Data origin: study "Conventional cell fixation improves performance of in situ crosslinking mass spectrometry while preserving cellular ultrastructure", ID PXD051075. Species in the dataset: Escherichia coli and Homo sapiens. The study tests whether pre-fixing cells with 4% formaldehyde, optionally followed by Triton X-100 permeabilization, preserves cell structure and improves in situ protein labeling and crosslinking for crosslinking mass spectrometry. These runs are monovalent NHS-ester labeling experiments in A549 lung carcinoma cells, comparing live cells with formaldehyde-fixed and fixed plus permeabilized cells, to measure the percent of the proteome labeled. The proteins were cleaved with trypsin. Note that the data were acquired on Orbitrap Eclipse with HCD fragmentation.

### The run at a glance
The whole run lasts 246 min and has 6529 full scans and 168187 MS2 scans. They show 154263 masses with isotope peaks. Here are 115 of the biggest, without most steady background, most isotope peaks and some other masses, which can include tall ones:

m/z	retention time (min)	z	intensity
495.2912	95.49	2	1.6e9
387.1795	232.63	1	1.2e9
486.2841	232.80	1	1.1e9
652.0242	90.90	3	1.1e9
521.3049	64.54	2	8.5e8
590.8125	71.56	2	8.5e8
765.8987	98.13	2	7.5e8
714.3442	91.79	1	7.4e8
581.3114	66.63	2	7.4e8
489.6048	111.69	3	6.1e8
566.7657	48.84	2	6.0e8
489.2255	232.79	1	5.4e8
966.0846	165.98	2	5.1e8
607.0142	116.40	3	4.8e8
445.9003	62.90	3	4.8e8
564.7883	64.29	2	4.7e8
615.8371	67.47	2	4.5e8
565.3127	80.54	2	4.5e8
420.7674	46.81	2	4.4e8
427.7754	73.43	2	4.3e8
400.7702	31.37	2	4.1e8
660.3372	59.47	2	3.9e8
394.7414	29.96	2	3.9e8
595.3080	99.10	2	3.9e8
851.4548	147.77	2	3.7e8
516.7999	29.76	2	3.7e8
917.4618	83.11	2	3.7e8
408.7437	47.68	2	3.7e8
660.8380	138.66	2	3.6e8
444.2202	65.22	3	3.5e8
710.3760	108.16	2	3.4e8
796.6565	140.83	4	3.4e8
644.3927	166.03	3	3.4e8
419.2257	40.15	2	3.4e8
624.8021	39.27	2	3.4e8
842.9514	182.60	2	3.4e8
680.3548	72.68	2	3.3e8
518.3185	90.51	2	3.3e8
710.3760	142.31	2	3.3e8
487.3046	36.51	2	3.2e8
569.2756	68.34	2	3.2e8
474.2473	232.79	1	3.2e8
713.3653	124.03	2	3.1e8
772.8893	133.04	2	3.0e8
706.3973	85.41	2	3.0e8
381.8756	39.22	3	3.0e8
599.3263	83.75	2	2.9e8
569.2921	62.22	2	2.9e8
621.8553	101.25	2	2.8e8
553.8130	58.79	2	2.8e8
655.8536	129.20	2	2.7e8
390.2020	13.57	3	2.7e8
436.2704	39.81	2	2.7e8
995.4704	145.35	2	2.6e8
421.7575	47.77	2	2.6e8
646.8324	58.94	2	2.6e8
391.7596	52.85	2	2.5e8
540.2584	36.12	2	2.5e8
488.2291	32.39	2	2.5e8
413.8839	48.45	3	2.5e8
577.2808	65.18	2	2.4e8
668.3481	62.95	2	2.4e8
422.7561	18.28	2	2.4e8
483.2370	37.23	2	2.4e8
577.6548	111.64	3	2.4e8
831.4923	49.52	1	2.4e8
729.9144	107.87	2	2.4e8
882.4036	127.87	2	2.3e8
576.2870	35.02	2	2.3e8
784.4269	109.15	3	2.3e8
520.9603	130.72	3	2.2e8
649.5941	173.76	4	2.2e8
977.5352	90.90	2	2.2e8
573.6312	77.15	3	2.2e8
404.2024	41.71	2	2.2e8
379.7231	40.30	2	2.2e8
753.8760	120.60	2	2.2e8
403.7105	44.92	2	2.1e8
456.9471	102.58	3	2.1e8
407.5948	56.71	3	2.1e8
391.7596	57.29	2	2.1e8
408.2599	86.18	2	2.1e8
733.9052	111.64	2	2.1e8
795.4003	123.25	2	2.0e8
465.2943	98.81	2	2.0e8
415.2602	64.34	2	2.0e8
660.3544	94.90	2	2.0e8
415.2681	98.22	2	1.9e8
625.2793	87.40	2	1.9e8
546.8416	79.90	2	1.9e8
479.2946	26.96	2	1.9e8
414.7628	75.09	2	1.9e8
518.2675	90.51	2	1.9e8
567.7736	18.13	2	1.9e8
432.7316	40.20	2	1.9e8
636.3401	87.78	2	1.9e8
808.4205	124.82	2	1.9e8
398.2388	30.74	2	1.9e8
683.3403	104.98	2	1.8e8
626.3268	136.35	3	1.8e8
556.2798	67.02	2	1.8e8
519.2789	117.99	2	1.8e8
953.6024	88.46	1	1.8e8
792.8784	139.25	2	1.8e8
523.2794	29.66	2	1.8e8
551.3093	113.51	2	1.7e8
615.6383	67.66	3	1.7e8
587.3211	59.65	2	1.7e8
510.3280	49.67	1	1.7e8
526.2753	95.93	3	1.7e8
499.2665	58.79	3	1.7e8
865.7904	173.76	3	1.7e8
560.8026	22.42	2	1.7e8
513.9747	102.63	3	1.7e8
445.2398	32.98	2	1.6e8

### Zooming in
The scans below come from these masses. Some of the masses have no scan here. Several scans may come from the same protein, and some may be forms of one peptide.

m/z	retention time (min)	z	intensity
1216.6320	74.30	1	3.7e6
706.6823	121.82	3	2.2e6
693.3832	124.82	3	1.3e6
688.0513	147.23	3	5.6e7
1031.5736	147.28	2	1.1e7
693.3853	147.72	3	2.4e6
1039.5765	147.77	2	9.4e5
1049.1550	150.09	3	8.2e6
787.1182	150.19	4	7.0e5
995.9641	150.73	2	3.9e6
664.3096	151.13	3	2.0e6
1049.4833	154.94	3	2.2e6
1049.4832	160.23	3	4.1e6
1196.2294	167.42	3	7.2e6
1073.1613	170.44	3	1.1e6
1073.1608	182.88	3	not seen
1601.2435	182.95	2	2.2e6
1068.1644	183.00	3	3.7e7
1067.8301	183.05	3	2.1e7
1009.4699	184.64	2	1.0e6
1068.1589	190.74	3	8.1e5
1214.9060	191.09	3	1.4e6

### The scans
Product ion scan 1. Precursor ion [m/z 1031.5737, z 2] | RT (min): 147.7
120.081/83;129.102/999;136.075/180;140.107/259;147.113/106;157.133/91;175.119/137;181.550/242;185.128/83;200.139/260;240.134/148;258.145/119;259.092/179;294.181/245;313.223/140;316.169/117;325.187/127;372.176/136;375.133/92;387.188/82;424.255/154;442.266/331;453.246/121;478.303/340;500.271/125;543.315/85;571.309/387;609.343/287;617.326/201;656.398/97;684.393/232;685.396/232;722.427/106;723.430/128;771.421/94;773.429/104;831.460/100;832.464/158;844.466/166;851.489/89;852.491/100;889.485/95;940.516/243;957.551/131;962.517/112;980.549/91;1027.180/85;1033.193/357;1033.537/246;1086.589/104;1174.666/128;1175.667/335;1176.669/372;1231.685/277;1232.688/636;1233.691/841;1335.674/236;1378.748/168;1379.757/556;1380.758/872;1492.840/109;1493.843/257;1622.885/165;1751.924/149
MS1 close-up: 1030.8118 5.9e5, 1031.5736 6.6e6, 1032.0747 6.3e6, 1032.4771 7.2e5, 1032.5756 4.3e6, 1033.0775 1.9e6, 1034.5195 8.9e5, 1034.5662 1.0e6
Plausible peptides:
#1 IAKEEIFGPVQQIMK[+56.0262]FK (0.90)
Peaks accounted for:
120.081  immonium F
129.102  y1-H2O
147.113  y1
157.133  a2
185.128  b2
294.181  y2
313.223  b3
325.187  int. PVQ
372.176  int. EEI
387.188  int. KEE
424.255  b4-H2O
442.266  b4
453.246  int. PVQQ
478.303  y3
500.271  int. KEEI
543.315  a5
571.309  b5
609.343  y4
656.398  a6
684.393  b6
722.427  y5
831.460  b7
1174.666  y9
1231.685  y10
1378.748  y11
1751.924  b15-NH3

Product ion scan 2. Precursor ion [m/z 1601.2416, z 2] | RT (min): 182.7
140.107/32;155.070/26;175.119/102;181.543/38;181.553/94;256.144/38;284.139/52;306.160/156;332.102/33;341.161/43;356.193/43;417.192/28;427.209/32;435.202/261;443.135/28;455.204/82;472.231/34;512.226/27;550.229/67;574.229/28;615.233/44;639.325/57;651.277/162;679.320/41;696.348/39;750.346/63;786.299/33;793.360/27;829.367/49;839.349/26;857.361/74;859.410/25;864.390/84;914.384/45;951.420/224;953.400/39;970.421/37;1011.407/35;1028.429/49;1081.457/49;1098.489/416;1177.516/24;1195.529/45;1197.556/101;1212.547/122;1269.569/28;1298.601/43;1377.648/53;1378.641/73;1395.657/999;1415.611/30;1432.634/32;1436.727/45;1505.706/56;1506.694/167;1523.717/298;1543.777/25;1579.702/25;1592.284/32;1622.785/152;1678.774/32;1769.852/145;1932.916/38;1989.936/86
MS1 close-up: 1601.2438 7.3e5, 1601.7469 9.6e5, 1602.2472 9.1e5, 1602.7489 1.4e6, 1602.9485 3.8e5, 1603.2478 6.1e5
Plausible peptides:
#1 LEC[+57.0215]GGGPWGNK[+56.0262]GYFVQPTVFSNVTDEMR (0.90)
Peaks accounted for:
175.119  y1
256.144  int. PW-CO
284.139  int. PW
306.160  y2
332.102  int. C[+57.0215]GGG
341.161  int. GPW
356.193  int. GNK[+56.0262]
417.192  y3-H2O
435.202  y3
455.204  int. PWGN
550.229  y4
574.229  b6
639.325  int. PWGNK[+56.0262]
651.277  y5
696.348  int. PWGNK[+56.0262]G
750.346  y6
829.367  a8
839.349  b8-H2O
857.361  b8
864.390  y7
914.384  b9
951.420  y8
1011.407  b10-NH3
1028.429  b10
1081.457  y9-NH3
1098.489  y9
1195.529  b11-NH3
1197.556  y10
1212.547  b11
1269.569  b12
1298.601  y11
1377.648  y12-H2O
1378.641  y12-NH3
1395.657  y12
1415.611  b13-NH3
1432.634  b13
1505.706  y13-H2O
1506.694  y13-NH3
1523.717  y13
1579.702  b14
1622.785  y14
1678.774  b15
1769.852  y15
1932.916  y16
1989.936  y17

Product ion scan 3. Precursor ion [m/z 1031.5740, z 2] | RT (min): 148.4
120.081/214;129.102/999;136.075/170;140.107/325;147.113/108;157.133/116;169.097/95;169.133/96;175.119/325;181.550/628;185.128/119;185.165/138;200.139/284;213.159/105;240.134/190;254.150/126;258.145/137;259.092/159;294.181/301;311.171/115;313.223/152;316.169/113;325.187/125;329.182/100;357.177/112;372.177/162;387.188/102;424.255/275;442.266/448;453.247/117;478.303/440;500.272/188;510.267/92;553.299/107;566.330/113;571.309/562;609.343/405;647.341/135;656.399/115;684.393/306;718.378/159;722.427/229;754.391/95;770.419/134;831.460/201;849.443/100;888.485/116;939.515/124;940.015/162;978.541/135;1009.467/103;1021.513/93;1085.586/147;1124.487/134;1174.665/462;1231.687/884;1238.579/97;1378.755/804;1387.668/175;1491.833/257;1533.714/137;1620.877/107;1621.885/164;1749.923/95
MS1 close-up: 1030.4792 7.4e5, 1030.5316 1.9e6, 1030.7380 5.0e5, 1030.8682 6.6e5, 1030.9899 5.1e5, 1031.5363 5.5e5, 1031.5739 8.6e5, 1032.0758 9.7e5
The same precursor as scan 1. Recurring here: that scan's y1, y2, y3, y4, y5, y9, y10 and y11.
Plausible peptides:
#1 IAKEEIFGPVQQIMK[+56.0262]FK (0.90)
Peaks accounted for:
120.081  immonium F
129.102  y1-H2O
147.113  y1
157.133  a2
185.128  b2
200.139  int. AK
240.134  int. KE-H2O
254.150  int. GPV
258.145  int. KE
259.092  int. EE
294.181  y2
311.171  int. AKE-H2O
313.223  b3
316.169  int. MK[+56.0262]
325.187  int. PVQ
329.182  int. AKE
372.177  int. EEI
387.188  int. KEE
424.255  b4-H2O
442.266  b4
453.247  int. PVQQ
478.303  y3
500.272  int. KEEI
553.299  b5-H2O
566.330  int. PVQQI
571.309  b5
609.343  y4
656.399  a6
684.393  b6
722.427  y5
831.460  b7
888.485  b8
939.515  y15^2+
940.015  y15^2+ isotope
978.541  y7
1174.665  y9
1231.687  y10
1378.755  y11
1491.833  y12
1620.877  y13
1621.885  y13 isotope
1749.923  y14

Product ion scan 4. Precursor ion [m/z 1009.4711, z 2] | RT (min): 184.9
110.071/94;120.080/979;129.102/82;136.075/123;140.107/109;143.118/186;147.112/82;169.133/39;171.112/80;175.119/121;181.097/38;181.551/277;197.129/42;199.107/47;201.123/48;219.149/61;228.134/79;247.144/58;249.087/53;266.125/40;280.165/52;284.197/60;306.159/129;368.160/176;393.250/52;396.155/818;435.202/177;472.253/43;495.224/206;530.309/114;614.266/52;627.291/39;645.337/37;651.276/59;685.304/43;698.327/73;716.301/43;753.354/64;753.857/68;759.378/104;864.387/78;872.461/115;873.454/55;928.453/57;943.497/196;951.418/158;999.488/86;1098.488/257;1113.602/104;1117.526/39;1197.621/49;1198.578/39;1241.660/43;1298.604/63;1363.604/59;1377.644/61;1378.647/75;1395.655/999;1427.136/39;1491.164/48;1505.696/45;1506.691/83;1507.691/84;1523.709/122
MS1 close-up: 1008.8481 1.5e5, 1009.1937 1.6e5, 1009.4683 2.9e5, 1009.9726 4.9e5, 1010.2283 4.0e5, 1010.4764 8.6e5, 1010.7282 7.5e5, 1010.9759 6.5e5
Relative to scan 2, this peptide measures about 1183.54 Da lighter. Shared peaks include that scan's y3, y5, y7, y8, y9, y11, y12 and y13. Shifted by that mass: scan 2's b13 to 249.087 (b2 here), b14 to 396.155 (b3 here), b15 to 495.224 (b4 here).
Plausible peptides:
#1 [+27.9949]-GYFVQPTVFSNVTDEMR (0.90)
Peaks accounted for:
120.080  immonium F
136.075  immonium Y
171.112  int. PT-CO
175.119  y1
181.097  int. PT-H2O
199.107  int. PT
201.123  int. TV
219.149  int. FV-CO
228.134  int. VQ
247.144  int. FV
249.087  b2
306.159  y2
368.160  a3
396.155  b3
435.202  y3
472.253  int. FVQP
495.224  b4
651.276  y5
698.327  y12^2+
753.354  y13-H2O^2+
753.857  y13-H2O^2+ isotope
864.387  y7
951.418  y8
1098.488  y9
1298.604  y11
1377.644  y12-H2O
1378.647  y12-H2O isotope
1395.655  y12
1505.696  y13-H2O
1506.691  y13-NH3
1507.691  y13-NH3 isotope
1523.709  y13

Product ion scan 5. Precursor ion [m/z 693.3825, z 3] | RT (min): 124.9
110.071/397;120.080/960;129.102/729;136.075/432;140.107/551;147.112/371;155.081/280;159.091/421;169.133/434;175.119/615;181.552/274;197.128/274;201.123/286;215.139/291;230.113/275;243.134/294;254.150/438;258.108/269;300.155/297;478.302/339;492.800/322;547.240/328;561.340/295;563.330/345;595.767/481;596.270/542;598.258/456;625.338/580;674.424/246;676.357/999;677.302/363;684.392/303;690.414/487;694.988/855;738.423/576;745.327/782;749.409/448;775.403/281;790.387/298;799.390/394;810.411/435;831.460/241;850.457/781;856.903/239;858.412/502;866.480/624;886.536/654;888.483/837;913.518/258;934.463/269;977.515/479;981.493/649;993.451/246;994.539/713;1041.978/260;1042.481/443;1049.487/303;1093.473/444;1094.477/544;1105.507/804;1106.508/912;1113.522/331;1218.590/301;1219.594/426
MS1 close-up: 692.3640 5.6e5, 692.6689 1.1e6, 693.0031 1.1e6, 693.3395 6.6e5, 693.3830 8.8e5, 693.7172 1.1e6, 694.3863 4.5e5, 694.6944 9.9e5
Compared with scan 3, the neutral mass is about 15.99 Da heavier. The peaks in common include that scan's b6, b7, b8, y1 and y3. Moved by the same mass: that scan's y4 to 625.338, y5 to 738.423, y7 to 994.539.
Plausible peptides:
#1 IAKEEIFGPVQQIM[+15.9949]K[+56.0262]FK (0.90)
Peaks accounted for:
120.080  immonium F
129.102  y1-H2O
147.112  y1
254.150  int. GPV
478.302  y3
561.340  y4-CH4SO
625.338  y4
674.424  y5-CH4SO
684.392  b6
738.423  y5
831.460  b7
866.480  y6
888.483  b8
977.515  y7-NH3
994.539  y7

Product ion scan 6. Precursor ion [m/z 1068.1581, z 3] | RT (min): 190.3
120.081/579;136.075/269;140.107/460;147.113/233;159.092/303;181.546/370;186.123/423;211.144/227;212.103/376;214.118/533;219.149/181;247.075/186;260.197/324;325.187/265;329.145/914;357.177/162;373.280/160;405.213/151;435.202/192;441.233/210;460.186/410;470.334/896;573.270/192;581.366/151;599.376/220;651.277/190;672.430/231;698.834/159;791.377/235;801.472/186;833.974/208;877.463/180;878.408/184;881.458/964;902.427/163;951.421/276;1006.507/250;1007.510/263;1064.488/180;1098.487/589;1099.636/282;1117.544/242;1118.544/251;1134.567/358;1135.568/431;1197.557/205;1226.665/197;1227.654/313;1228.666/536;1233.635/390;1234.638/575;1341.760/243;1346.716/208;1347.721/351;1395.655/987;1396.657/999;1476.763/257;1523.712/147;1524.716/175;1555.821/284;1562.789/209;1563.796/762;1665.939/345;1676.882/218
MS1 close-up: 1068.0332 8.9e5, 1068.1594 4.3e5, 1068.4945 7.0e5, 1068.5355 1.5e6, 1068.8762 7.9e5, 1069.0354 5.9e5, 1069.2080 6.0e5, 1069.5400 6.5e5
Plausible peptides:
#1 [+57.0215]-LEC[+57.0215]GGGPWGNKGYFVQPTVFSNVTDEMR (0.30)
Peaks accounted for:
120.081  immonium F
136.075  immonium Y
159.092  immonium W
212.103  int. GGP
325.187  int. VQP
435.202  y3
460.186  b3
651.277  y5
951.421  y8
1098.487  y9
1197.557  y10
1395.655  y12
1396.657  y12 isotope
1523.712  y13
1524.716  y13 isotope

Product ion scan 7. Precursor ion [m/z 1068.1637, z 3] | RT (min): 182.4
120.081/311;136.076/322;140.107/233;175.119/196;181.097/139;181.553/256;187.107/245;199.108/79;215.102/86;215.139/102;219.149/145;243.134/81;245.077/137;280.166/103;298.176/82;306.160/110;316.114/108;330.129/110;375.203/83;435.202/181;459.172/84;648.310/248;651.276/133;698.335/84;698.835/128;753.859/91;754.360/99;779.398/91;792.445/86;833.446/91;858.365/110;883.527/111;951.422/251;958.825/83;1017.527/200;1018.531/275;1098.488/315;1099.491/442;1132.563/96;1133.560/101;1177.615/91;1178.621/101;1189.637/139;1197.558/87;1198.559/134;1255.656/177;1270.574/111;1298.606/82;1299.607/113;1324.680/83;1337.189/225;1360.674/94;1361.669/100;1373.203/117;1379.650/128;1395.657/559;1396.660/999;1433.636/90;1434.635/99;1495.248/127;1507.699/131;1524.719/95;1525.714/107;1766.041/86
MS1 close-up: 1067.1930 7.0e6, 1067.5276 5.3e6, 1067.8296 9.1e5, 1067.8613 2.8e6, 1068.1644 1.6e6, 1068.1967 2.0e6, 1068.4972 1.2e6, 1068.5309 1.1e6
Plausible peptides:
#1 LEC[+57.0215]GGGPWGNK[+57.0215]GYFVQPTVFSNVTDEMR (0.35)
Peaks accounted for:
120.081  immonium F
136.076  immonium Y
175.119  y1
215.139  a2
243.134  b2
280.166  int. PTV-H2O
298.176  int. PTV
306.160  y2
375.203  int. FVQ
435.202  y3
651.276  y5
698.335  y12^2+
698.835  y12^2+ isotope
951.422  y8
1098.488  y9
1197.558  y10
1270.574  b12
1298.606  y11
1299.607  y11 isotope
1395.657  y12
1433.636  b13
1434.635  b13 isotope

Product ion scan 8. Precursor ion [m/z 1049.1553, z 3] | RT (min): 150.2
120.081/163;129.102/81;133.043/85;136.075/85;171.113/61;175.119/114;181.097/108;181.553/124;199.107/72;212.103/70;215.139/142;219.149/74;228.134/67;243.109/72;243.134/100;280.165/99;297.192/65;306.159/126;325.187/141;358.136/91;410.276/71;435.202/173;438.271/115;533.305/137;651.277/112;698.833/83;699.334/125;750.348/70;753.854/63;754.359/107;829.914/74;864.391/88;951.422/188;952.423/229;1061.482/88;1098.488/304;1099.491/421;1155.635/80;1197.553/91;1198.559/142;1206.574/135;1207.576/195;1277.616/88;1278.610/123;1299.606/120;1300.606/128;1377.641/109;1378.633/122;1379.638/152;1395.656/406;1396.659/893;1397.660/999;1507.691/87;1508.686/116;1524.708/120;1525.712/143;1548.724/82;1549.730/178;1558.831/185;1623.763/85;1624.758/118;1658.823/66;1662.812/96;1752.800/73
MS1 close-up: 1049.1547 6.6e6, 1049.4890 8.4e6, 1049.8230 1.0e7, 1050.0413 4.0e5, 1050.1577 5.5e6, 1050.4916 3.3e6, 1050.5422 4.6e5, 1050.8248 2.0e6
Compared with scan 2, the neutral mass is about 56.02 Da lighter. Shared peaks include scan 2's y3, y5, y6, y7, y8, y9, y10 and y12.
Plausible peptides:
#1 LEC[+57.0215]GGGPWGNKGYFVQPTVFSNVTDEMR (0.90)
Peaks accounted for:
120.081  immonium F
133.043  immonium C(cam)
136.075  immonium Y
175.119  y1
212.103  int. GGP
215.139  a2
243.134  b2
306.159  y2
325.187  int. VQP
435.202  y3
651.277  y5
750.348  y6
753.854  y13-NH3^2+
754.359  y13-NH3^2+ isotope
864.391  y7
951.422  y8
1098.488  y9
1197.553  y10
1198.559  b22^2+
1277.616  y22-H2O^2+
1377.641  y12-H2O
1378.633  y12-NH3
1379.638  y12-NH3 isotope
1395.656  y12
1507.691  y27-H2O^2+

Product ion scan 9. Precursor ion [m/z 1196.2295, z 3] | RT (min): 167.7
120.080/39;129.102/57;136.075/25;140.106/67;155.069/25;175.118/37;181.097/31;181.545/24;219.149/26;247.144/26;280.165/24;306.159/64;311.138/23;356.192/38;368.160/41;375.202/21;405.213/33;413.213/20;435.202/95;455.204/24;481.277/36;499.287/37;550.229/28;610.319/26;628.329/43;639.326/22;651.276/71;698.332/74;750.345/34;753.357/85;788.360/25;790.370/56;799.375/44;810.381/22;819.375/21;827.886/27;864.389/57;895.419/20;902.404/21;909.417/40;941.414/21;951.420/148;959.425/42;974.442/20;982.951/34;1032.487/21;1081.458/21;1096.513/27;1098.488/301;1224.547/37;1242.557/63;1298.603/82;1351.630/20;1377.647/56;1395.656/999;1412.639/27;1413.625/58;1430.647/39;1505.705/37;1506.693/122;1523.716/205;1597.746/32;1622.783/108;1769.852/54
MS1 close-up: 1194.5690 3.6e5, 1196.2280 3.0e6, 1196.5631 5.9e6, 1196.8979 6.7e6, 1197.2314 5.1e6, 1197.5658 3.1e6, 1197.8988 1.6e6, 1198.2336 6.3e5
Relative to scan 2, the neutral mass is about 385.20 Da heavier. The peaks in common include scan 2's y7, y8, y9, y11, y12, y13, y14 and y15. Shifted by that mass: scan 2's b6 to 959.425 (b10 here), b8 to 1242.557 (b12 here), b10 to 1413.625 (b14 here), b11 to 1597.746 (b15 here).
Plausible peptides:
#1 EGAKLEC[+57.0215]GGGPWGNK[+56.0262]GYFVQPTVFSNVTDEMR (0.90)
Peaks accounted for:
120.080  immonium F
136.075  immonium Y
175.118  y1
219.149  int. FV-CO
247.144  int. FV
306.159  y2
311.138  int. YF
356.192  int. GNK[+56.0262]
368.160  int. GYF
375.202  int. FVQ
405.213  int. K[+56.0262]GY
413.213  int. GNK[+56.0262]G
435.202  y3
455.204  int. PWGN
481.277  b5-H2O
499.287  b5
550.229  y4
610.319  b6-H2O
628.329  b6
639.326  int. PWGNK[+56.0262]
651.276  y5
698.332  y12^2+
750.345  y6
753.357  y13-H2O^2+
788.360  b7
790.370  b15-H2O^2+
799.375  b15^2+
819.375  b16-NH3^2+
827.886  b16^2+
864.389  y7
902.404  b9
909.417  b17^2+
941.414  b10-H2O
951.420  y8
959.425  b10
974.442  b18-NH3^2+
982.951  b18^2+
1032.487  b19^2+
1081.458  y9-NH3
1096.513  b20^2+
1098.488  y9
1224.547  b12-H2O
1242.557  b12
1298.603  y11
1377.647  y12-H2O
1395.656  y12
1413.625  b14
1505.705  y13-H2O
1506.693  y13-NH3
1523.716  y13
1597.746  b15
1622.783  y14
1769.852  y15

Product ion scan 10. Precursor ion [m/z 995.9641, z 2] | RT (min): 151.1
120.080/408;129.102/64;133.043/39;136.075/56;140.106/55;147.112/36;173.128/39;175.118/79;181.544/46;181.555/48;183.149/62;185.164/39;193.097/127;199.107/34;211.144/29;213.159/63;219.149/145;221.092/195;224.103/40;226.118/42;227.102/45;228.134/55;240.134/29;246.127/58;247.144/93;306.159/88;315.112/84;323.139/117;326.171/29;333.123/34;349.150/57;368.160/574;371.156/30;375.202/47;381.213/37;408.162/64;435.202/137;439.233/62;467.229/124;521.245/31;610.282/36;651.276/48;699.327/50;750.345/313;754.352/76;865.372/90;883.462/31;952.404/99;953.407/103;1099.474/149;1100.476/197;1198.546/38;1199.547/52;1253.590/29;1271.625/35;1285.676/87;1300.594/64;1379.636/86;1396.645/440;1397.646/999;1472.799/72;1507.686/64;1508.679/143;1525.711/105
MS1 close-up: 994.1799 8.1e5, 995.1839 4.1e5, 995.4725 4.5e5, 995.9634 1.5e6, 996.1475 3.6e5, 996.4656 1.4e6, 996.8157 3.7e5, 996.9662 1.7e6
Compared with scan 4, this peptide measures about 27.01 Da lighter. Recurring here: scan 4's y1, y2, y3 and y5.
Plausible peptides:
#1 GYFVQPTVFSN[+0.9840]VTDEMR (0.99)
Peaks accounted for:
120.080  immonium F
136.075  immonium Y
175.118  y1
193.097  a2
199.107  int. PT
219.149  int. FV-CO
221.092  b2
226.118  int. QP
228.134  int. VQ
247.144  int. FV
306.159  y2
368.160  b3
375.202  int. FVQ
435.202  y3
439.233  a4
467.229  b4
651.276  y5
750.345  y6
865.372  y7
952.404  y8
953.407  y8 isotope
1099.474  y9
1100.476  y9 isotope
1198.546  y10
1199.547  y10 isotope
1396.645  y12
1507.686  y13-NH3

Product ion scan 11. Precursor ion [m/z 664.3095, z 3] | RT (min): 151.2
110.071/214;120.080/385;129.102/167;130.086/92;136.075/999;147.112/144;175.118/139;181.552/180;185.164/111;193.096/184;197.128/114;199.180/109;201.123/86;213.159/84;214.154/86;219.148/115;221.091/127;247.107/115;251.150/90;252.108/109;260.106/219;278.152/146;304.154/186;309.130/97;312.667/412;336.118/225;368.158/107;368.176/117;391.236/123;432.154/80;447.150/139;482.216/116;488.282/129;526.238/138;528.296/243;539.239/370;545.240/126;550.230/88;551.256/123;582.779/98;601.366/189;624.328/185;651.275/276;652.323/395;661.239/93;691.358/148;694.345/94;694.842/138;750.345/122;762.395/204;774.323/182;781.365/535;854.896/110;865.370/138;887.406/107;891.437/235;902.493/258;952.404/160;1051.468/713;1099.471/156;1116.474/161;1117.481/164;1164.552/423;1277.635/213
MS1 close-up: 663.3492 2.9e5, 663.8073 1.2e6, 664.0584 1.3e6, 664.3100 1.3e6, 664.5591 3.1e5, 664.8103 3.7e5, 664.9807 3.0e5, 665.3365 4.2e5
The same neutral mass as scan 10, in a different charge state and at about the same time. The peaks in common include scan 10's b2, b3, y1, y5, y6, y7, y8 and y9.
Plausible peptides:
#1 GYFVQPTVFSN[+0.9840]VTDEMR (0.95)
Peaks accounted for:
120.080  immonium F
136.075  immonium Y
175.118  y1
193.096  a2
221.091  b2
368.158  b3
550.230  y4
651.275  y5
750.345  y6
865.370  y7
952.404  y8
1099.471  y9

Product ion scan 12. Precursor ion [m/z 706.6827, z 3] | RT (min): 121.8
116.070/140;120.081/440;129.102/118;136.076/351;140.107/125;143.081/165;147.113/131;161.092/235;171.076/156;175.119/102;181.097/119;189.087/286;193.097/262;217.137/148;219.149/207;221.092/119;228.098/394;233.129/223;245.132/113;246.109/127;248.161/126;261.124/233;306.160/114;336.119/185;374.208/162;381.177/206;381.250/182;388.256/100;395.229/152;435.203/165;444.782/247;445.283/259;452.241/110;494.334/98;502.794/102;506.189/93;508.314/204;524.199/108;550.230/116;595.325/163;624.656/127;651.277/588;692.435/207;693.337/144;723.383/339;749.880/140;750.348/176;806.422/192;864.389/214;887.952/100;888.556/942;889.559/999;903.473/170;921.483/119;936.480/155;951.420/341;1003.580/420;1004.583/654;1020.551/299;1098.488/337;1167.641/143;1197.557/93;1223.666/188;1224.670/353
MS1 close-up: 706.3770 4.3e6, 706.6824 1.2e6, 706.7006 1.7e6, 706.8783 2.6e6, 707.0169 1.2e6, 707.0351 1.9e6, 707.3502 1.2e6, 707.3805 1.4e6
Against scan 8, the neutral mass is about 1027.42 Da lighter. Shared peaks include that scan's y2, y3, y5, y6, y7, y8, y9 and y10.
Plausible peptides:
#1 KGYFVQPTVFSNVTDEMR (0.99)
Peaks accounted for:
120.081  immonium F
136.076  immonium Y
175.119  y1
306.160  y2
435.203  y3
452.241  b8-H2O^2+
550.230  y4
595.325  b5
651.277  y5
723.383  b6
750.348  y6
864.389  y7
903.473  b8-H2O
921.483  b8
951.420  y8
1020.551  b9
1098.488  y9
1197.557  y10

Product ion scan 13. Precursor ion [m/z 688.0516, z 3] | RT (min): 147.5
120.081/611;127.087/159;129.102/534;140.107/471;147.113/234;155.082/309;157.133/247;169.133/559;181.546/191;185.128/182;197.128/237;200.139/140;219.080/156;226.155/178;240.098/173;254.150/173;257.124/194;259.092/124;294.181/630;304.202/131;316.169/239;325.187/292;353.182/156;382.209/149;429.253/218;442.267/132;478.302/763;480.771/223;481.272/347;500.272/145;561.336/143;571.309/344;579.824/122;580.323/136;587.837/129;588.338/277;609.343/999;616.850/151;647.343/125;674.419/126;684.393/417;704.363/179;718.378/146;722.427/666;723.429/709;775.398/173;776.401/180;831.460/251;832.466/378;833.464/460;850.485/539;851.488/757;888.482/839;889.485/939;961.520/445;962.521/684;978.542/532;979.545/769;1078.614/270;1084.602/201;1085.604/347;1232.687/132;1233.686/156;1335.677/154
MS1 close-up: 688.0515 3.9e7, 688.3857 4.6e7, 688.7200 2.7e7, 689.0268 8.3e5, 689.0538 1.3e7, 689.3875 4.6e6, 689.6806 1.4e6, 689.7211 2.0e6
Same neutral mass as scan 1, at another charge and at about the same time. Recurring here: that scan's b5, b6, b7, y1, y2, y3, y4 and y5.
Plausible peptides:
#1 IAKEEIFGPVQQIMK[+56.0262]FK (0.90)
Peaks accounted for:
120.081  immonium F
127.087  int. GP-CO
129.102  y1-H2O
147.113  y1
155.082  int. GP
157.133  a2
169.133  int. PV-CO
185.128  b2
197.128  int. PV
200.139  int. AK
254.150  int. GPV
257.124  int. QQ
259.092  int. EE
294.181  y2
316.169  int. MK[+56.0262]
325.187  int. PVQ
382.209  int. GPVQ
429.253  int. IMK[+56.0262]
442.267  b4
478.302  y3
500.272  int. KEEI
571.309  b5
587.837  y9^2+
609.343  y4
684.393  b6
722.427  y5
831.460  b7
833.464  y6-NH3
850.485  y6
888.482  b8
889.485  b8 isotope
961.520  y7-NH3
978.542  y7
1084.602  b10

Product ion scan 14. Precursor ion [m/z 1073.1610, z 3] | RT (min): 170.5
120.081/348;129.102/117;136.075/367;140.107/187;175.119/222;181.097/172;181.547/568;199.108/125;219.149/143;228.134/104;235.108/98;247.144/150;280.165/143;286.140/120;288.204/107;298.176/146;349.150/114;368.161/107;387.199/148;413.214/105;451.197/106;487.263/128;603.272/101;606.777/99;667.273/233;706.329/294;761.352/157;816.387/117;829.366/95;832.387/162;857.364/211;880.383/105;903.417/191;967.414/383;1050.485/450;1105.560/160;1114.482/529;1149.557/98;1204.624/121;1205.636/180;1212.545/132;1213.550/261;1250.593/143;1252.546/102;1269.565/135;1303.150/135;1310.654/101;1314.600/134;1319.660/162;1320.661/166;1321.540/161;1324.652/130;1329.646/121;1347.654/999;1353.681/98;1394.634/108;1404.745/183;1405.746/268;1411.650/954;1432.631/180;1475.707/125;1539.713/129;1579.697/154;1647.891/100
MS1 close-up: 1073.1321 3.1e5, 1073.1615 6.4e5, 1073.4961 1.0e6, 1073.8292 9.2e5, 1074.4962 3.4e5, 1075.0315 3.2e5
Against scan 2, this peptide measures about 15.99 Da heavier. The peaks in common include scan 2's b8, b11, b12, b13, b14 and y1. Moved by the same mass: that scan's y3 to 451.197, y5 to 667.273, y7 to 880.383, y8 to 967.414, y9 to 1114.482.
Plausible peptides:
#1 LEC[+57.0215]GGGPWGNK[+56.0262]GYFVQPTVFSNVTDEM[+15.9949]R (0.85)
Peaks accounted for:
120.081  immonium F
136.075  immonium Y
175.119  y1
181.097  int. PT-H2O
199.108  int. PT
219.149  int. FV-CO
228.134  int. VQ
235.108  int. FS
247.144  int. FV
280.165  int. PTV-H2O
298.176  int. PTV
349.150  int. FSN
368.161  int. GYF
387.199  y3-CH4SO
413.214  int. GNK[+56.0262]G
451.197  y3
603.272  y5-CH4SO
606.777  b11^2+
667.273  y5
706.329  y12^2+
761.352  y13-H2O^2+
816.387  y7-CH4SO
829.366  a8
857.364  b8
880.383  y7
903.417  y8-CH4SO
967.414  y8
1050.485  y9-CH4SO
1114.482  y9
1149.557  y10-CH4SO
1212.545  b11
1213.550  y10
1250.593  y11-CH4SO
1252.546  b12-NH3
1269.565  b12
1314.600  y11
1347.654  y12-CH4SO
1394.634  y12-NH3
1411.650  y12
1432.631  b13
1475.707  y13-CH4SO
1539.713  y13
1579.697  b14

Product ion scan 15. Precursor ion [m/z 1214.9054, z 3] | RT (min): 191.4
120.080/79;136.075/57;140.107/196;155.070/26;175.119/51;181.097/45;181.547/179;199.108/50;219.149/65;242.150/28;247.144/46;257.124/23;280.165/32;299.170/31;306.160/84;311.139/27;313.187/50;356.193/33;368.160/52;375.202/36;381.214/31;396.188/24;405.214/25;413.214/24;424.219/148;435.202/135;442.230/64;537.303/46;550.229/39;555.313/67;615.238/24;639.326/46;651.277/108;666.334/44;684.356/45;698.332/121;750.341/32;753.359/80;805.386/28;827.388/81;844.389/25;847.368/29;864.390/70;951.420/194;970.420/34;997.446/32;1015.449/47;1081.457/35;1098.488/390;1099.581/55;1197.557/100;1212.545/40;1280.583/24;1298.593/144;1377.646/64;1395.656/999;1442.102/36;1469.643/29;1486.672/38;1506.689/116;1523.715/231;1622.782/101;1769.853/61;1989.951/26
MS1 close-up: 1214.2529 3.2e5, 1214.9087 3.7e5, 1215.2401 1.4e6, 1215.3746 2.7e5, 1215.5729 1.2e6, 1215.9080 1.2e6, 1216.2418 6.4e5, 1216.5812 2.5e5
Compared with scan 9, this peptide measures about 56.03 Da heavier. Shared peaks include scan 9's y7, y8, y9, y12, y12^2+, y13, y14 and y15. Shifted by that mass: that scan's b5 to 555.313, b6 to 684.356, b7 to 844.389, b10 to 1015.449, b12 to 1298.593.
Plausible peptides:
#1 EGAK[+56.0262]LEC[+57.0215]GGGPWGNK[+56.0262]GYFVQPTVFSNVTDEMR (0.90)
Peaks accounted for:
120.080  immonium F
136.075  immonium Y
175.119  y1
181.097  int. PT-H2O
199.108  int. PT
219.149  int. FV-CO
242.150  int. K[+56.0262]G
247.144  int. FV
299.170  int. NK[+56.0262]
306.160  y2
311.139  int. YF
313.187  int. GAK[+56.0262]
356.193  int. GNK[+56.0262]
368.160  int. GYF
375.202  int. FVQ
405.214  int. K[+56.0262]GY
413.214  int. GNK[+56.0262]G
424.219  b4-H2O
435.202  y3
442.230  b4
537.303  b5-H2O
550.229  y4
555.313  b5
639.326  int. PWGNK[+56.0262]
651.277  y5
684.356  b6
698.332  y12^2+
750.341  y6
753.359  y13-H2O^2+
827.388  b15^2+
844.389  b7
847.368  y7-NH3
864.390  y7
951.420  y8
997.446  b10-H2O
1015.449  b10
1081.457  y9-NH3
1098.488  y9
1197.557  y10
1280.583  b12-H2O
1298.593  b12
1377.646  y12-H2O
1395.656  y12
1469.643  b14
1506.689  y13-NH3
1523.715  y13
1622.782  y14
1769.853  y15
1989.951  y17

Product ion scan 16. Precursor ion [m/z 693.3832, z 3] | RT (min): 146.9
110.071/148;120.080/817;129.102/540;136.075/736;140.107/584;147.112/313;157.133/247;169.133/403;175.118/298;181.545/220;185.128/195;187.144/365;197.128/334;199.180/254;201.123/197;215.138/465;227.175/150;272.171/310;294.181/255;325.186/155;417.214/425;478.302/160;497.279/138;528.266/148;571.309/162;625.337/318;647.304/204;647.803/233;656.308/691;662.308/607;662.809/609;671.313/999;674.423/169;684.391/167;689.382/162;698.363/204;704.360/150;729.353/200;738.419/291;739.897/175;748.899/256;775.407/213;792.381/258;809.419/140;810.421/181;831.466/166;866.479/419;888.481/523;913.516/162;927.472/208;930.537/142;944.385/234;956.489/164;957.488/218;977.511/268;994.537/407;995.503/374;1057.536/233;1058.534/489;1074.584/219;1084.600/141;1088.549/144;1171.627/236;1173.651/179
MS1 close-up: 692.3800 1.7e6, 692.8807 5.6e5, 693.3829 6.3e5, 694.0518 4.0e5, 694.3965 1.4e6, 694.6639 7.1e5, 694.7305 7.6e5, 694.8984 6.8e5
The same precursor as scan 5, but 22 min later. Recurring here: that scan's b7, b8, y1, y3, y4, y5, y6 and y7.
Plausible peptides:
#1 IAKEEIFGPVQQIM[+15.9949]K[+56.0262]FK (0.90)
Peaks accounted for:
120.080  immonium F
129.102  y1-H2O
147.112  y1
157.133  a2
185.128  b2
294.181  y2
325.186  int. PVQ
478.302  y3
571.309  b5
625.337  y4
674.423  y5-CH4SO
684.391  b6
738.419  y5
810.421  y13-NH3^2+
831.466  b7
866.479  y6
888.481  b8
930.537  y7-CH4SO
977.511  y7-NH3
994.537  y7
1084.600  b10

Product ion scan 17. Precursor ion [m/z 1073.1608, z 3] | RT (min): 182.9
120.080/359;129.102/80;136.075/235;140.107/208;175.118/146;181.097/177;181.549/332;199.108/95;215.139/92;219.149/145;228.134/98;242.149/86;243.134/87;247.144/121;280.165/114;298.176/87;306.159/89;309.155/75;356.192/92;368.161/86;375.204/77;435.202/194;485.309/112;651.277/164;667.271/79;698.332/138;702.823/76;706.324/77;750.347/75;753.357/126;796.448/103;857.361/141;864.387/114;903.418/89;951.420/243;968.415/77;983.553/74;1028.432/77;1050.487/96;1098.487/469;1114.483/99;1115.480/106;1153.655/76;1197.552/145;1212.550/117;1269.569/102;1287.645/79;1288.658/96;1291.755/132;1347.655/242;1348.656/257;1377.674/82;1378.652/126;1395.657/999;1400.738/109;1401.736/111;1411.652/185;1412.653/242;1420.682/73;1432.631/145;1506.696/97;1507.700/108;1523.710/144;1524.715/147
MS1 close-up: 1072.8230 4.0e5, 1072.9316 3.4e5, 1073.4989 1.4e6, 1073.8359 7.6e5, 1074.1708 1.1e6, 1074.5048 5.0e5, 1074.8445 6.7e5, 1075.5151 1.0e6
Plausible peptides:
#1 LEC[+57.0215]GGGPW[+15.9949]GNK[+56.0262]GYFVQPTVFSNVTDEMR (0.30)
Peaks accounted for:
120.080  immonium F
136.075  immonium Y
175.118  y1
181.097  int. PT-H2O
199.108  int. PT
215.139  a2
219.149  int. FV-CO
228.134  int. VQ
242.149  int. K[+56.0262]G
243.134  b2
247.144  int. FV
280.165  int. PTV-H2O
298.176  int. PTV
306.159  y2
356.192  int. GNK[+56.0262]
368.161  int. GYF
375.204  int. FVQ
435.202  y3
651.277  y5
698.332  y12^2+
750.347  y6
753.357  y13-H2O^2+
864.387  y7
951.420  y8
1098.487  y9
1197.552  y10
1395.657  y12
1506.696  y13-NH3
1507.700  y13-NH3 isotope
1523.710  y13
1524.715  y13 isotope

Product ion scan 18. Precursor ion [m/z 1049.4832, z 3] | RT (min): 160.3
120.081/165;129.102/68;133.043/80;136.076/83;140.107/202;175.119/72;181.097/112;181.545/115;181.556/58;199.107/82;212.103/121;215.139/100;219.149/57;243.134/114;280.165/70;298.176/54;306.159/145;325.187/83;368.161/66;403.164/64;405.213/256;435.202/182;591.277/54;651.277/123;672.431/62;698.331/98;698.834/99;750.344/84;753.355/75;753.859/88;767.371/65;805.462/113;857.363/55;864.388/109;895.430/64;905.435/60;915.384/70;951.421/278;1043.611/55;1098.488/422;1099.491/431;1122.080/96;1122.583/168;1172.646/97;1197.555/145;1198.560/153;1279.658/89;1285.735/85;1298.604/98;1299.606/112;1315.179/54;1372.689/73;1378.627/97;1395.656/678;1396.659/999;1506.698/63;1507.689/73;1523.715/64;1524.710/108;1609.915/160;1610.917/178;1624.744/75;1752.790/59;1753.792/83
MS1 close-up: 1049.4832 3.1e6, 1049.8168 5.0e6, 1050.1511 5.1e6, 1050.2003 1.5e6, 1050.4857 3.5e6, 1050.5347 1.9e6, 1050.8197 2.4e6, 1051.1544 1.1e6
Compared with scan 8, the neutral mass is about 0.98 Da heavier. Recurring here: scan 8's y3, y5, y6, y7, y8, y9, y10 and y12.
Plausible peptides:
#1 LEC[+57.0215]GGGPWGN[+0.9840]KGYFVQPTVFSNVTDEMR (0.90)
Peaks accounted for:
120.081  immonium F
133.043  immonium C(cam)
136.076  immonium Y
175.119  y1
212.103  int. GGP
215.139  a2
243.134  b2
280.165  int. PTV-H2O
298.176  int. PTV
306.159  y2
325.187  int. VQP
368.161  int. GYF
403.164  b3
435.202  y3
651.277  y5
698.331  y12^2+
698.834  y12^2+ isotope
750.344  y6
753.355  y13-H2O^2+
753.859  y13-H2O^2+ isotope
857.363  b8
864.388  y7
951.421  y8
1098.488  y9
1099.491  y9 isotope
1197.555  y10
1198.560  y10 isotope
1298.604  y11
1299.606  y11 isotope
1378.627  y12-NH3
1395.656  y12
1396.659  y12 isotope
1506.698  y13-NH3
1507.689  y13-NH3 isotope
1523.715  y13
1524.710  y13 isotope

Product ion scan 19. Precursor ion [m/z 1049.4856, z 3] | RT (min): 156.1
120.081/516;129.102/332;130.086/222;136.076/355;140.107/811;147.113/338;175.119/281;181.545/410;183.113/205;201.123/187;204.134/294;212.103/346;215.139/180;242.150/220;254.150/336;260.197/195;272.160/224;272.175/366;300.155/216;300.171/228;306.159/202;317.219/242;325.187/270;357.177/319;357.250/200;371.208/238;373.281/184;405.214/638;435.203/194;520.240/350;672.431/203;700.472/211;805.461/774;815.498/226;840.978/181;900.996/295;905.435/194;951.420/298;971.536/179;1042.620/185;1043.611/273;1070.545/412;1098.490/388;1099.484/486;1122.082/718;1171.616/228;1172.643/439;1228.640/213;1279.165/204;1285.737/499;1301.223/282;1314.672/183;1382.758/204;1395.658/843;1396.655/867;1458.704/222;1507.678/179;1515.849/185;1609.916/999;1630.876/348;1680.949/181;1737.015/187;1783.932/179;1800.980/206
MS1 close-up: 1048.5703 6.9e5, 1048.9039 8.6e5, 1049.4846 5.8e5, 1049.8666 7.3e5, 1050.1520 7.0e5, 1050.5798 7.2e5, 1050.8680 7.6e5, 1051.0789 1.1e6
Plausible peptides:
#1 LEC[+57.0215]GGGPWGNKGYFVQPTVFSNVTDEMR via the M+1 peak (0.20)
#2 LEC[+57.0215]GGGPWGN[+0.9840]KGYFVQPTVFSNVTDEMR (0.20)
#3 LEC[+57.0215]GGGPWGNKGYFVQ[+0.9840]PTVFSNVTDEMR (0.05)
Peaks accounted for under the best match:
120.081  immonium F
136.076  immonium Y
175.119  y1
215.139  a2
306.159  y2
435.203  y3
951.420  y8
1098.490  y9
1099.484  y9 isotope
1395.658  y12
1396.655  y12 isotope
1507.678  y27-H2O^2+

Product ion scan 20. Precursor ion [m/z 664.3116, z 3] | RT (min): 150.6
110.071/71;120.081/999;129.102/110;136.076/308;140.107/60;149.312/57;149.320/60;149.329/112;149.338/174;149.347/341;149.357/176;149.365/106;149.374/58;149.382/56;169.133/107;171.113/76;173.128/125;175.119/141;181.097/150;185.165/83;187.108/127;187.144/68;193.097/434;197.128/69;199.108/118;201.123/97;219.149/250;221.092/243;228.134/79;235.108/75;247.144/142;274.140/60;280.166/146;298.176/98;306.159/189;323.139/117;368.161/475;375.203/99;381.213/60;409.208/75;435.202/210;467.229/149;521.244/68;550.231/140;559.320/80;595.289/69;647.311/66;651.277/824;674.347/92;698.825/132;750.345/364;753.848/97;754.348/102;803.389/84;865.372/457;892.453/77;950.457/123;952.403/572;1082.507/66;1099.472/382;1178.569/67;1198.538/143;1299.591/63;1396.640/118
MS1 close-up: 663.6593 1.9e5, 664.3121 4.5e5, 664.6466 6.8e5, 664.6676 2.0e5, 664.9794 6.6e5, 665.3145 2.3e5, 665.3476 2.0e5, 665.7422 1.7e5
The same neutral mass as scan 10, in a different charge state and at about the same time. Recurring here: scan 10's y3, y5, y6, y7, y8, y9, y10 and y12.
Plausible peptides:
#1 GYFVQPTVFSN[+0.9840]VTDEMR (0.99)
Peaks accounted for:
120.081  immonium F
136.076  immonium Y
171.113  int. PT-CO
173.128  int. TV-CO
175.119  y1
181.097  int. PT-H2O
193.097  a2
199.108  int. PT
201.123  int. TV
219.149  int. FV-CO
221.092  b2
228.134  int. VQ
235.108  int. FS
247.144  int. FV
280.166  int. PTV-H2O
298.176  int. PTV
306.159  y2
368.161  b3
375.203  int. FVQ
435.202  y3
467.229  b4
550.231  y4
595.289  b5
651.277  y5
698.825  y12^2+
750.345  y6
753.848  y13-H2O^2+
754.348  y13-H2O^2+ isotope
803.389  y14-H2O^2+
865.372  y7
892.453  b8
952.403  y8
1099.472  y9
1198.538  y10
1299.591  y11
1396.640  y12

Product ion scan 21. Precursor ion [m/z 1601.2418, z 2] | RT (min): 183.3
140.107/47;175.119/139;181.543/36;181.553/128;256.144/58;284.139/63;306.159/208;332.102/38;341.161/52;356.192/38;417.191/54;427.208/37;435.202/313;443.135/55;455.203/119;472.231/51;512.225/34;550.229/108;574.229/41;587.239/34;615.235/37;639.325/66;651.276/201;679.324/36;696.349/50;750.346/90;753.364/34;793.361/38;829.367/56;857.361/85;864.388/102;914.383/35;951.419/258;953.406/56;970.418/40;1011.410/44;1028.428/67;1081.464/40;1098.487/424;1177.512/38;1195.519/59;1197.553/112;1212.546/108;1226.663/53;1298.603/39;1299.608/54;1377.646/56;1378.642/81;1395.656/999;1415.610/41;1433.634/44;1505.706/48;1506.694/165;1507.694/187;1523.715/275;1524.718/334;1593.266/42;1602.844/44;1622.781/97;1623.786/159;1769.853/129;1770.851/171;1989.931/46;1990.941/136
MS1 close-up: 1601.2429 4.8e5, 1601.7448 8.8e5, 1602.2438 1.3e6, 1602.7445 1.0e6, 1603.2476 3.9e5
Same precursor as scan 2. The peaks in common include that scan's y9, y10, y11, y12, y13, y14, y15 and y17.
Plausible peptides:
#1 LEC[+57.0215]GGGPWGNK[+56.0262]GYFVQPTVFSNVTDEMR (0.90)
Peaks accounted for:
175.119  y1
256.144  int. PW-CO
284.139  int. PW
306.159  y2
332.102  int. C[+57.0215]GGG
341.161  int. GPW
356.192  int. GNK[+56.0262]
417.191  y3-H2O
435.202  y3
455.203  int. PWGN
550.229  y4
574.229  b6
639.325  int. PWGNK[+56.0262]
651.276  y5
696.349  int. PWGNK[+56.0262]G
750.346  y6
829.367  a8
857.361  b8
864.388  y7
914.383  b9
951.419  y8
1028.428  b10
1081.464  y9-NH3
1098.487  y9
1195.519  b11-NH3
1197.553  y10
1212.546  b11
1298.603  y11
1299.608  y11 isotope
1377.646  y12-H2O
1378.642  y12-NH3
1395.656  y12
1415.610  b13-NH3
1505.706  y13-H2O
1506.694  y13-NH3
1507.694  y13-NH3 isotope
1523.715  y13
1524.718  y13 isotope
1622.781  y14
1623.786  y14 isotope
1769.853  y15
1770.851  y15 isotope
1989.931  y17

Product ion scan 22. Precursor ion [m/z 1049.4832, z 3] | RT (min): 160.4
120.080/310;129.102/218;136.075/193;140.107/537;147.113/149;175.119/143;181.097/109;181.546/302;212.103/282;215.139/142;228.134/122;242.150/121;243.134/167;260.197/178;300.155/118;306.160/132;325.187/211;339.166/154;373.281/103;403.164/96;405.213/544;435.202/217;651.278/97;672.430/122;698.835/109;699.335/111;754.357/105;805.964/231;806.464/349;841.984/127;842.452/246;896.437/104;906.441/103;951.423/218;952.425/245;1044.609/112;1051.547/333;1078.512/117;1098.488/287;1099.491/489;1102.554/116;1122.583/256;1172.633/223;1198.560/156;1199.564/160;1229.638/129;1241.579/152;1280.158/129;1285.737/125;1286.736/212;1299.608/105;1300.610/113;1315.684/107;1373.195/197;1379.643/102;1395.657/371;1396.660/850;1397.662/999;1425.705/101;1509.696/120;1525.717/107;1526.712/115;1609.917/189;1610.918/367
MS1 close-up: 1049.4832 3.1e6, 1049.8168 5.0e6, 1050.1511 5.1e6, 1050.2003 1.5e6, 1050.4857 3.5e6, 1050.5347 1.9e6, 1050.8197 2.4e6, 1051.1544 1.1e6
Plausible peptides:
#1 LEC[+57.0215]GGGPWGNKGYFVQPTVFSN[+0.9840]VTDEMR (0.15)
#2 LEC[+57.0215]GGGPWGN[+0.9840]KGYFVQPTVFSNVTDEMR (0.15)
The site of the modification is ambiguous.
Peaks accounted for under the best match:
120.080  immonium F
136.075  immonium Y
175.119  y1
212.103  int. GGP
215.139  a2
243.134  b2
306.160  y2
325.187  int. VQP
403.164  b3
435.202  y3
651.278  y5
698.835  y12^2+
699.335  y12^2+ isotope
1099.491  y9
1198.560  y10
1199.564  y10 isotope
1299.608  y11
1300.610  y11 isotope
1396.660  y12
1397.662  y12 isotope

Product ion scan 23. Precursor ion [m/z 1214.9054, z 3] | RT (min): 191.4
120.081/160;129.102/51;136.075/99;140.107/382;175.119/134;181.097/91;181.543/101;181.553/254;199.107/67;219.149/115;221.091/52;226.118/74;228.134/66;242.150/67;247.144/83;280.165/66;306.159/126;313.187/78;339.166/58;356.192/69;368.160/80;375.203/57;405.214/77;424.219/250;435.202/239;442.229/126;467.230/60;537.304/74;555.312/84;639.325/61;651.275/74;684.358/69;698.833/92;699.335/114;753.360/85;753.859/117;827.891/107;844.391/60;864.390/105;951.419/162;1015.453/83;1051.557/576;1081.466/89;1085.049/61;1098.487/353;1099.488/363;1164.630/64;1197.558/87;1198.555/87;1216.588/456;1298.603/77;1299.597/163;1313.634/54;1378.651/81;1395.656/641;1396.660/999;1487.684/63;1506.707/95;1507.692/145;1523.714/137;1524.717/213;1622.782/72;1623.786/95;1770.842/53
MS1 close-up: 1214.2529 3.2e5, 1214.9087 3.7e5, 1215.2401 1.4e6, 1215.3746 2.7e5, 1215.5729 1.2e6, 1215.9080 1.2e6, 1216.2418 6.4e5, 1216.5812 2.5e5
Same precursor as scan 15 and at about the same time. Shared peaks include that scan's y5, y7, y8, y9, y10, y12, y13 and y14.
Plausible peptides:
#1 EGAK[+56.0262]LEC[+57.0215]GGGPWGNK[+56.0262]GYFVQPTVFSNVTDEMR (0.80)
Peaks accounted for:
120.081  immonium F
136.075  immonium Y
175.119  y1
306.159  y2
313.187  int. GAK[+56.0262]
356.192  int. GNK[+56.0262]
368.160  int. GYF
375.203  int. FVQ
405.214  int. K[+56.0262]GY
424.219  b4-H2O
435.202  y3
442.229  b4
467.230  int. GYFV
537.304  b5-H2O
555.312  b5
639.325  int. PWGNK[+56.0262]
651.275  y5
684.358  b6
753.360  y13-H2O^2+
753.859  y13-H2O^2+ isotope
844.391  b7
864.390  y7
951.419  y8
1015.453  b10
1081.466  y9-NH3
1098.487  y9
1099.488  y9 isotope
1197.558  y10
1198.555  y10 isotope
1395.656  y12
1396.660  y12 isotope
1523.714  y13
1524.717  y13 isotope
1622.782  y14
1623.786  y14 isotope

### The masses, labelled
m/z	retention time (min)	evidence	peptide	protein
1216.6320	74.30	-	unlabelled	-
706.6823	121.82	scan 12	KGYFVQPTVFSNVTDEMR	ALDH1A1
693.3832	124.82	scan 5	IAKEEIFGPVQQIM[+15.9949]K[+56.0262]FK	ALDH1A1
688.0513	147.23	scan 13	IAKEEIFGPVQQIMK[+56.0262]FK	ALDH1A1
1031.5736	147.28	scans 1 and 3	IAKEEIFGPVQQIMK[+56.0262]FK	ALDH1A1
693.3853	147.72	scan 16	IAKEEIFGPVQQIM[+15.9949]K[+56.0262]FK	ALDH1A1
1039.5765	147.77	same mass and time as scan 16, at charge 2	IAKEEIFGPVQQIM[+15.9949]K[+56.0262]FK	ALDH1A1
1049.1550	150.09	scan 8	LEC[+57.0215]GGGPWGNKGYFVQPTVFSNVTDEMR	ALDH1A1
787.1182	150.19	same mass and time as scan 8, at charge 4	LEC[+57.0215]GGGPWGNKGYFVQPTVFSNVTDEMR	ALDH1A1
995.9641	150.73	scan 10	GYFVQPTVFSN[+0.9840]VTDEMR	ALDH1A1
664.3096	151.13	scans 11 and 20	GYFVQPTVFSN[+0.9840]VTDEMR	ALDH1A1
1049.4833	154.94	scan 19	LEC[+57.0215]GGGPWGNKGYFVQPTVFSNVTDEMR via the M+1 peak (only a guess)	ALDH1A1, if the peptide is right
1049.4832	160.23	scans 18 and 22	LEC[+57.0215]GGGPWGN[+0.9840]KGYFVQPTVFSNVTDEMR	ALDH1A1
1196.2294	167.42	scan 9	EGAKLEC[+57.0215]GGGPWGNK[+56.0262]GYFVQPTVFSNVTDEMR	ALDH1A1
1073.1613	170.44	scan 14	LEC[+57.0215]GGGPWGNK[+56.0262]GYFVQPTVFSNVTDEM[+15.9949]R	ALDH1A1
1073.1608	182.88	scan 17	LEC[+57.0215]GGGPW[+15.9949]GNK[+56.0262]GYFVQPTVFSNVTDEMR (only a guess)	ALDH1A1, if the peptide is right
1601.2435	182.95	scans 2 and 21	LEC[+57.0215]GGGPWGNK[+56.0262]GYFVQPTVFSNVTDEMR	ALDH1A1
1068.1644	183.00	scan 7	LEC[+57.0215]GGGPWGNK[+57.0215]GYFVQPTVFSNVTDEMR (only a guess)	ALDH1A1, if the peptide is right
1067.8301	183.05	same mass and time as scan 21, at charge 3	LEC[+57.0215]GGGPWGNK[+56.0262]GYFVQPTVFSNVTDEMR	ALDH1A1
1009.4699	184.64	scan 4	[+27.9949]-GYFVQPTVFSNVTDEMR	ALDH1A1
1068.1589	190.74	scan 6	[+57.0215]-LEC[+57.0215]GGGPWGNKGYFVQPTVFSNVTDEMR (only a guess)	ALDH1A1, if the peptide is right
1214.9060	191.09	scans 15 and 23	EGAK[+56.0262]LEC[+57.0215]GGGPWGNK[+56.0262]GYFVQPTVFSNVTDEMR	ALDH1A1

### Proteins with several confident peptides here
- Scans 1, 2, 3, 4, 5, 8, 9, 10, 11, 12, 13, 14, 15, 16, 18, 20 and 21: 5 peptides of Aldehyde dehydrogenase 1A1 (ALDH1A1, P00352). These scans cover residues 364-412 of its 501 residues. Scans 6, 7, 17, 19, 22 and 23 may belong here too.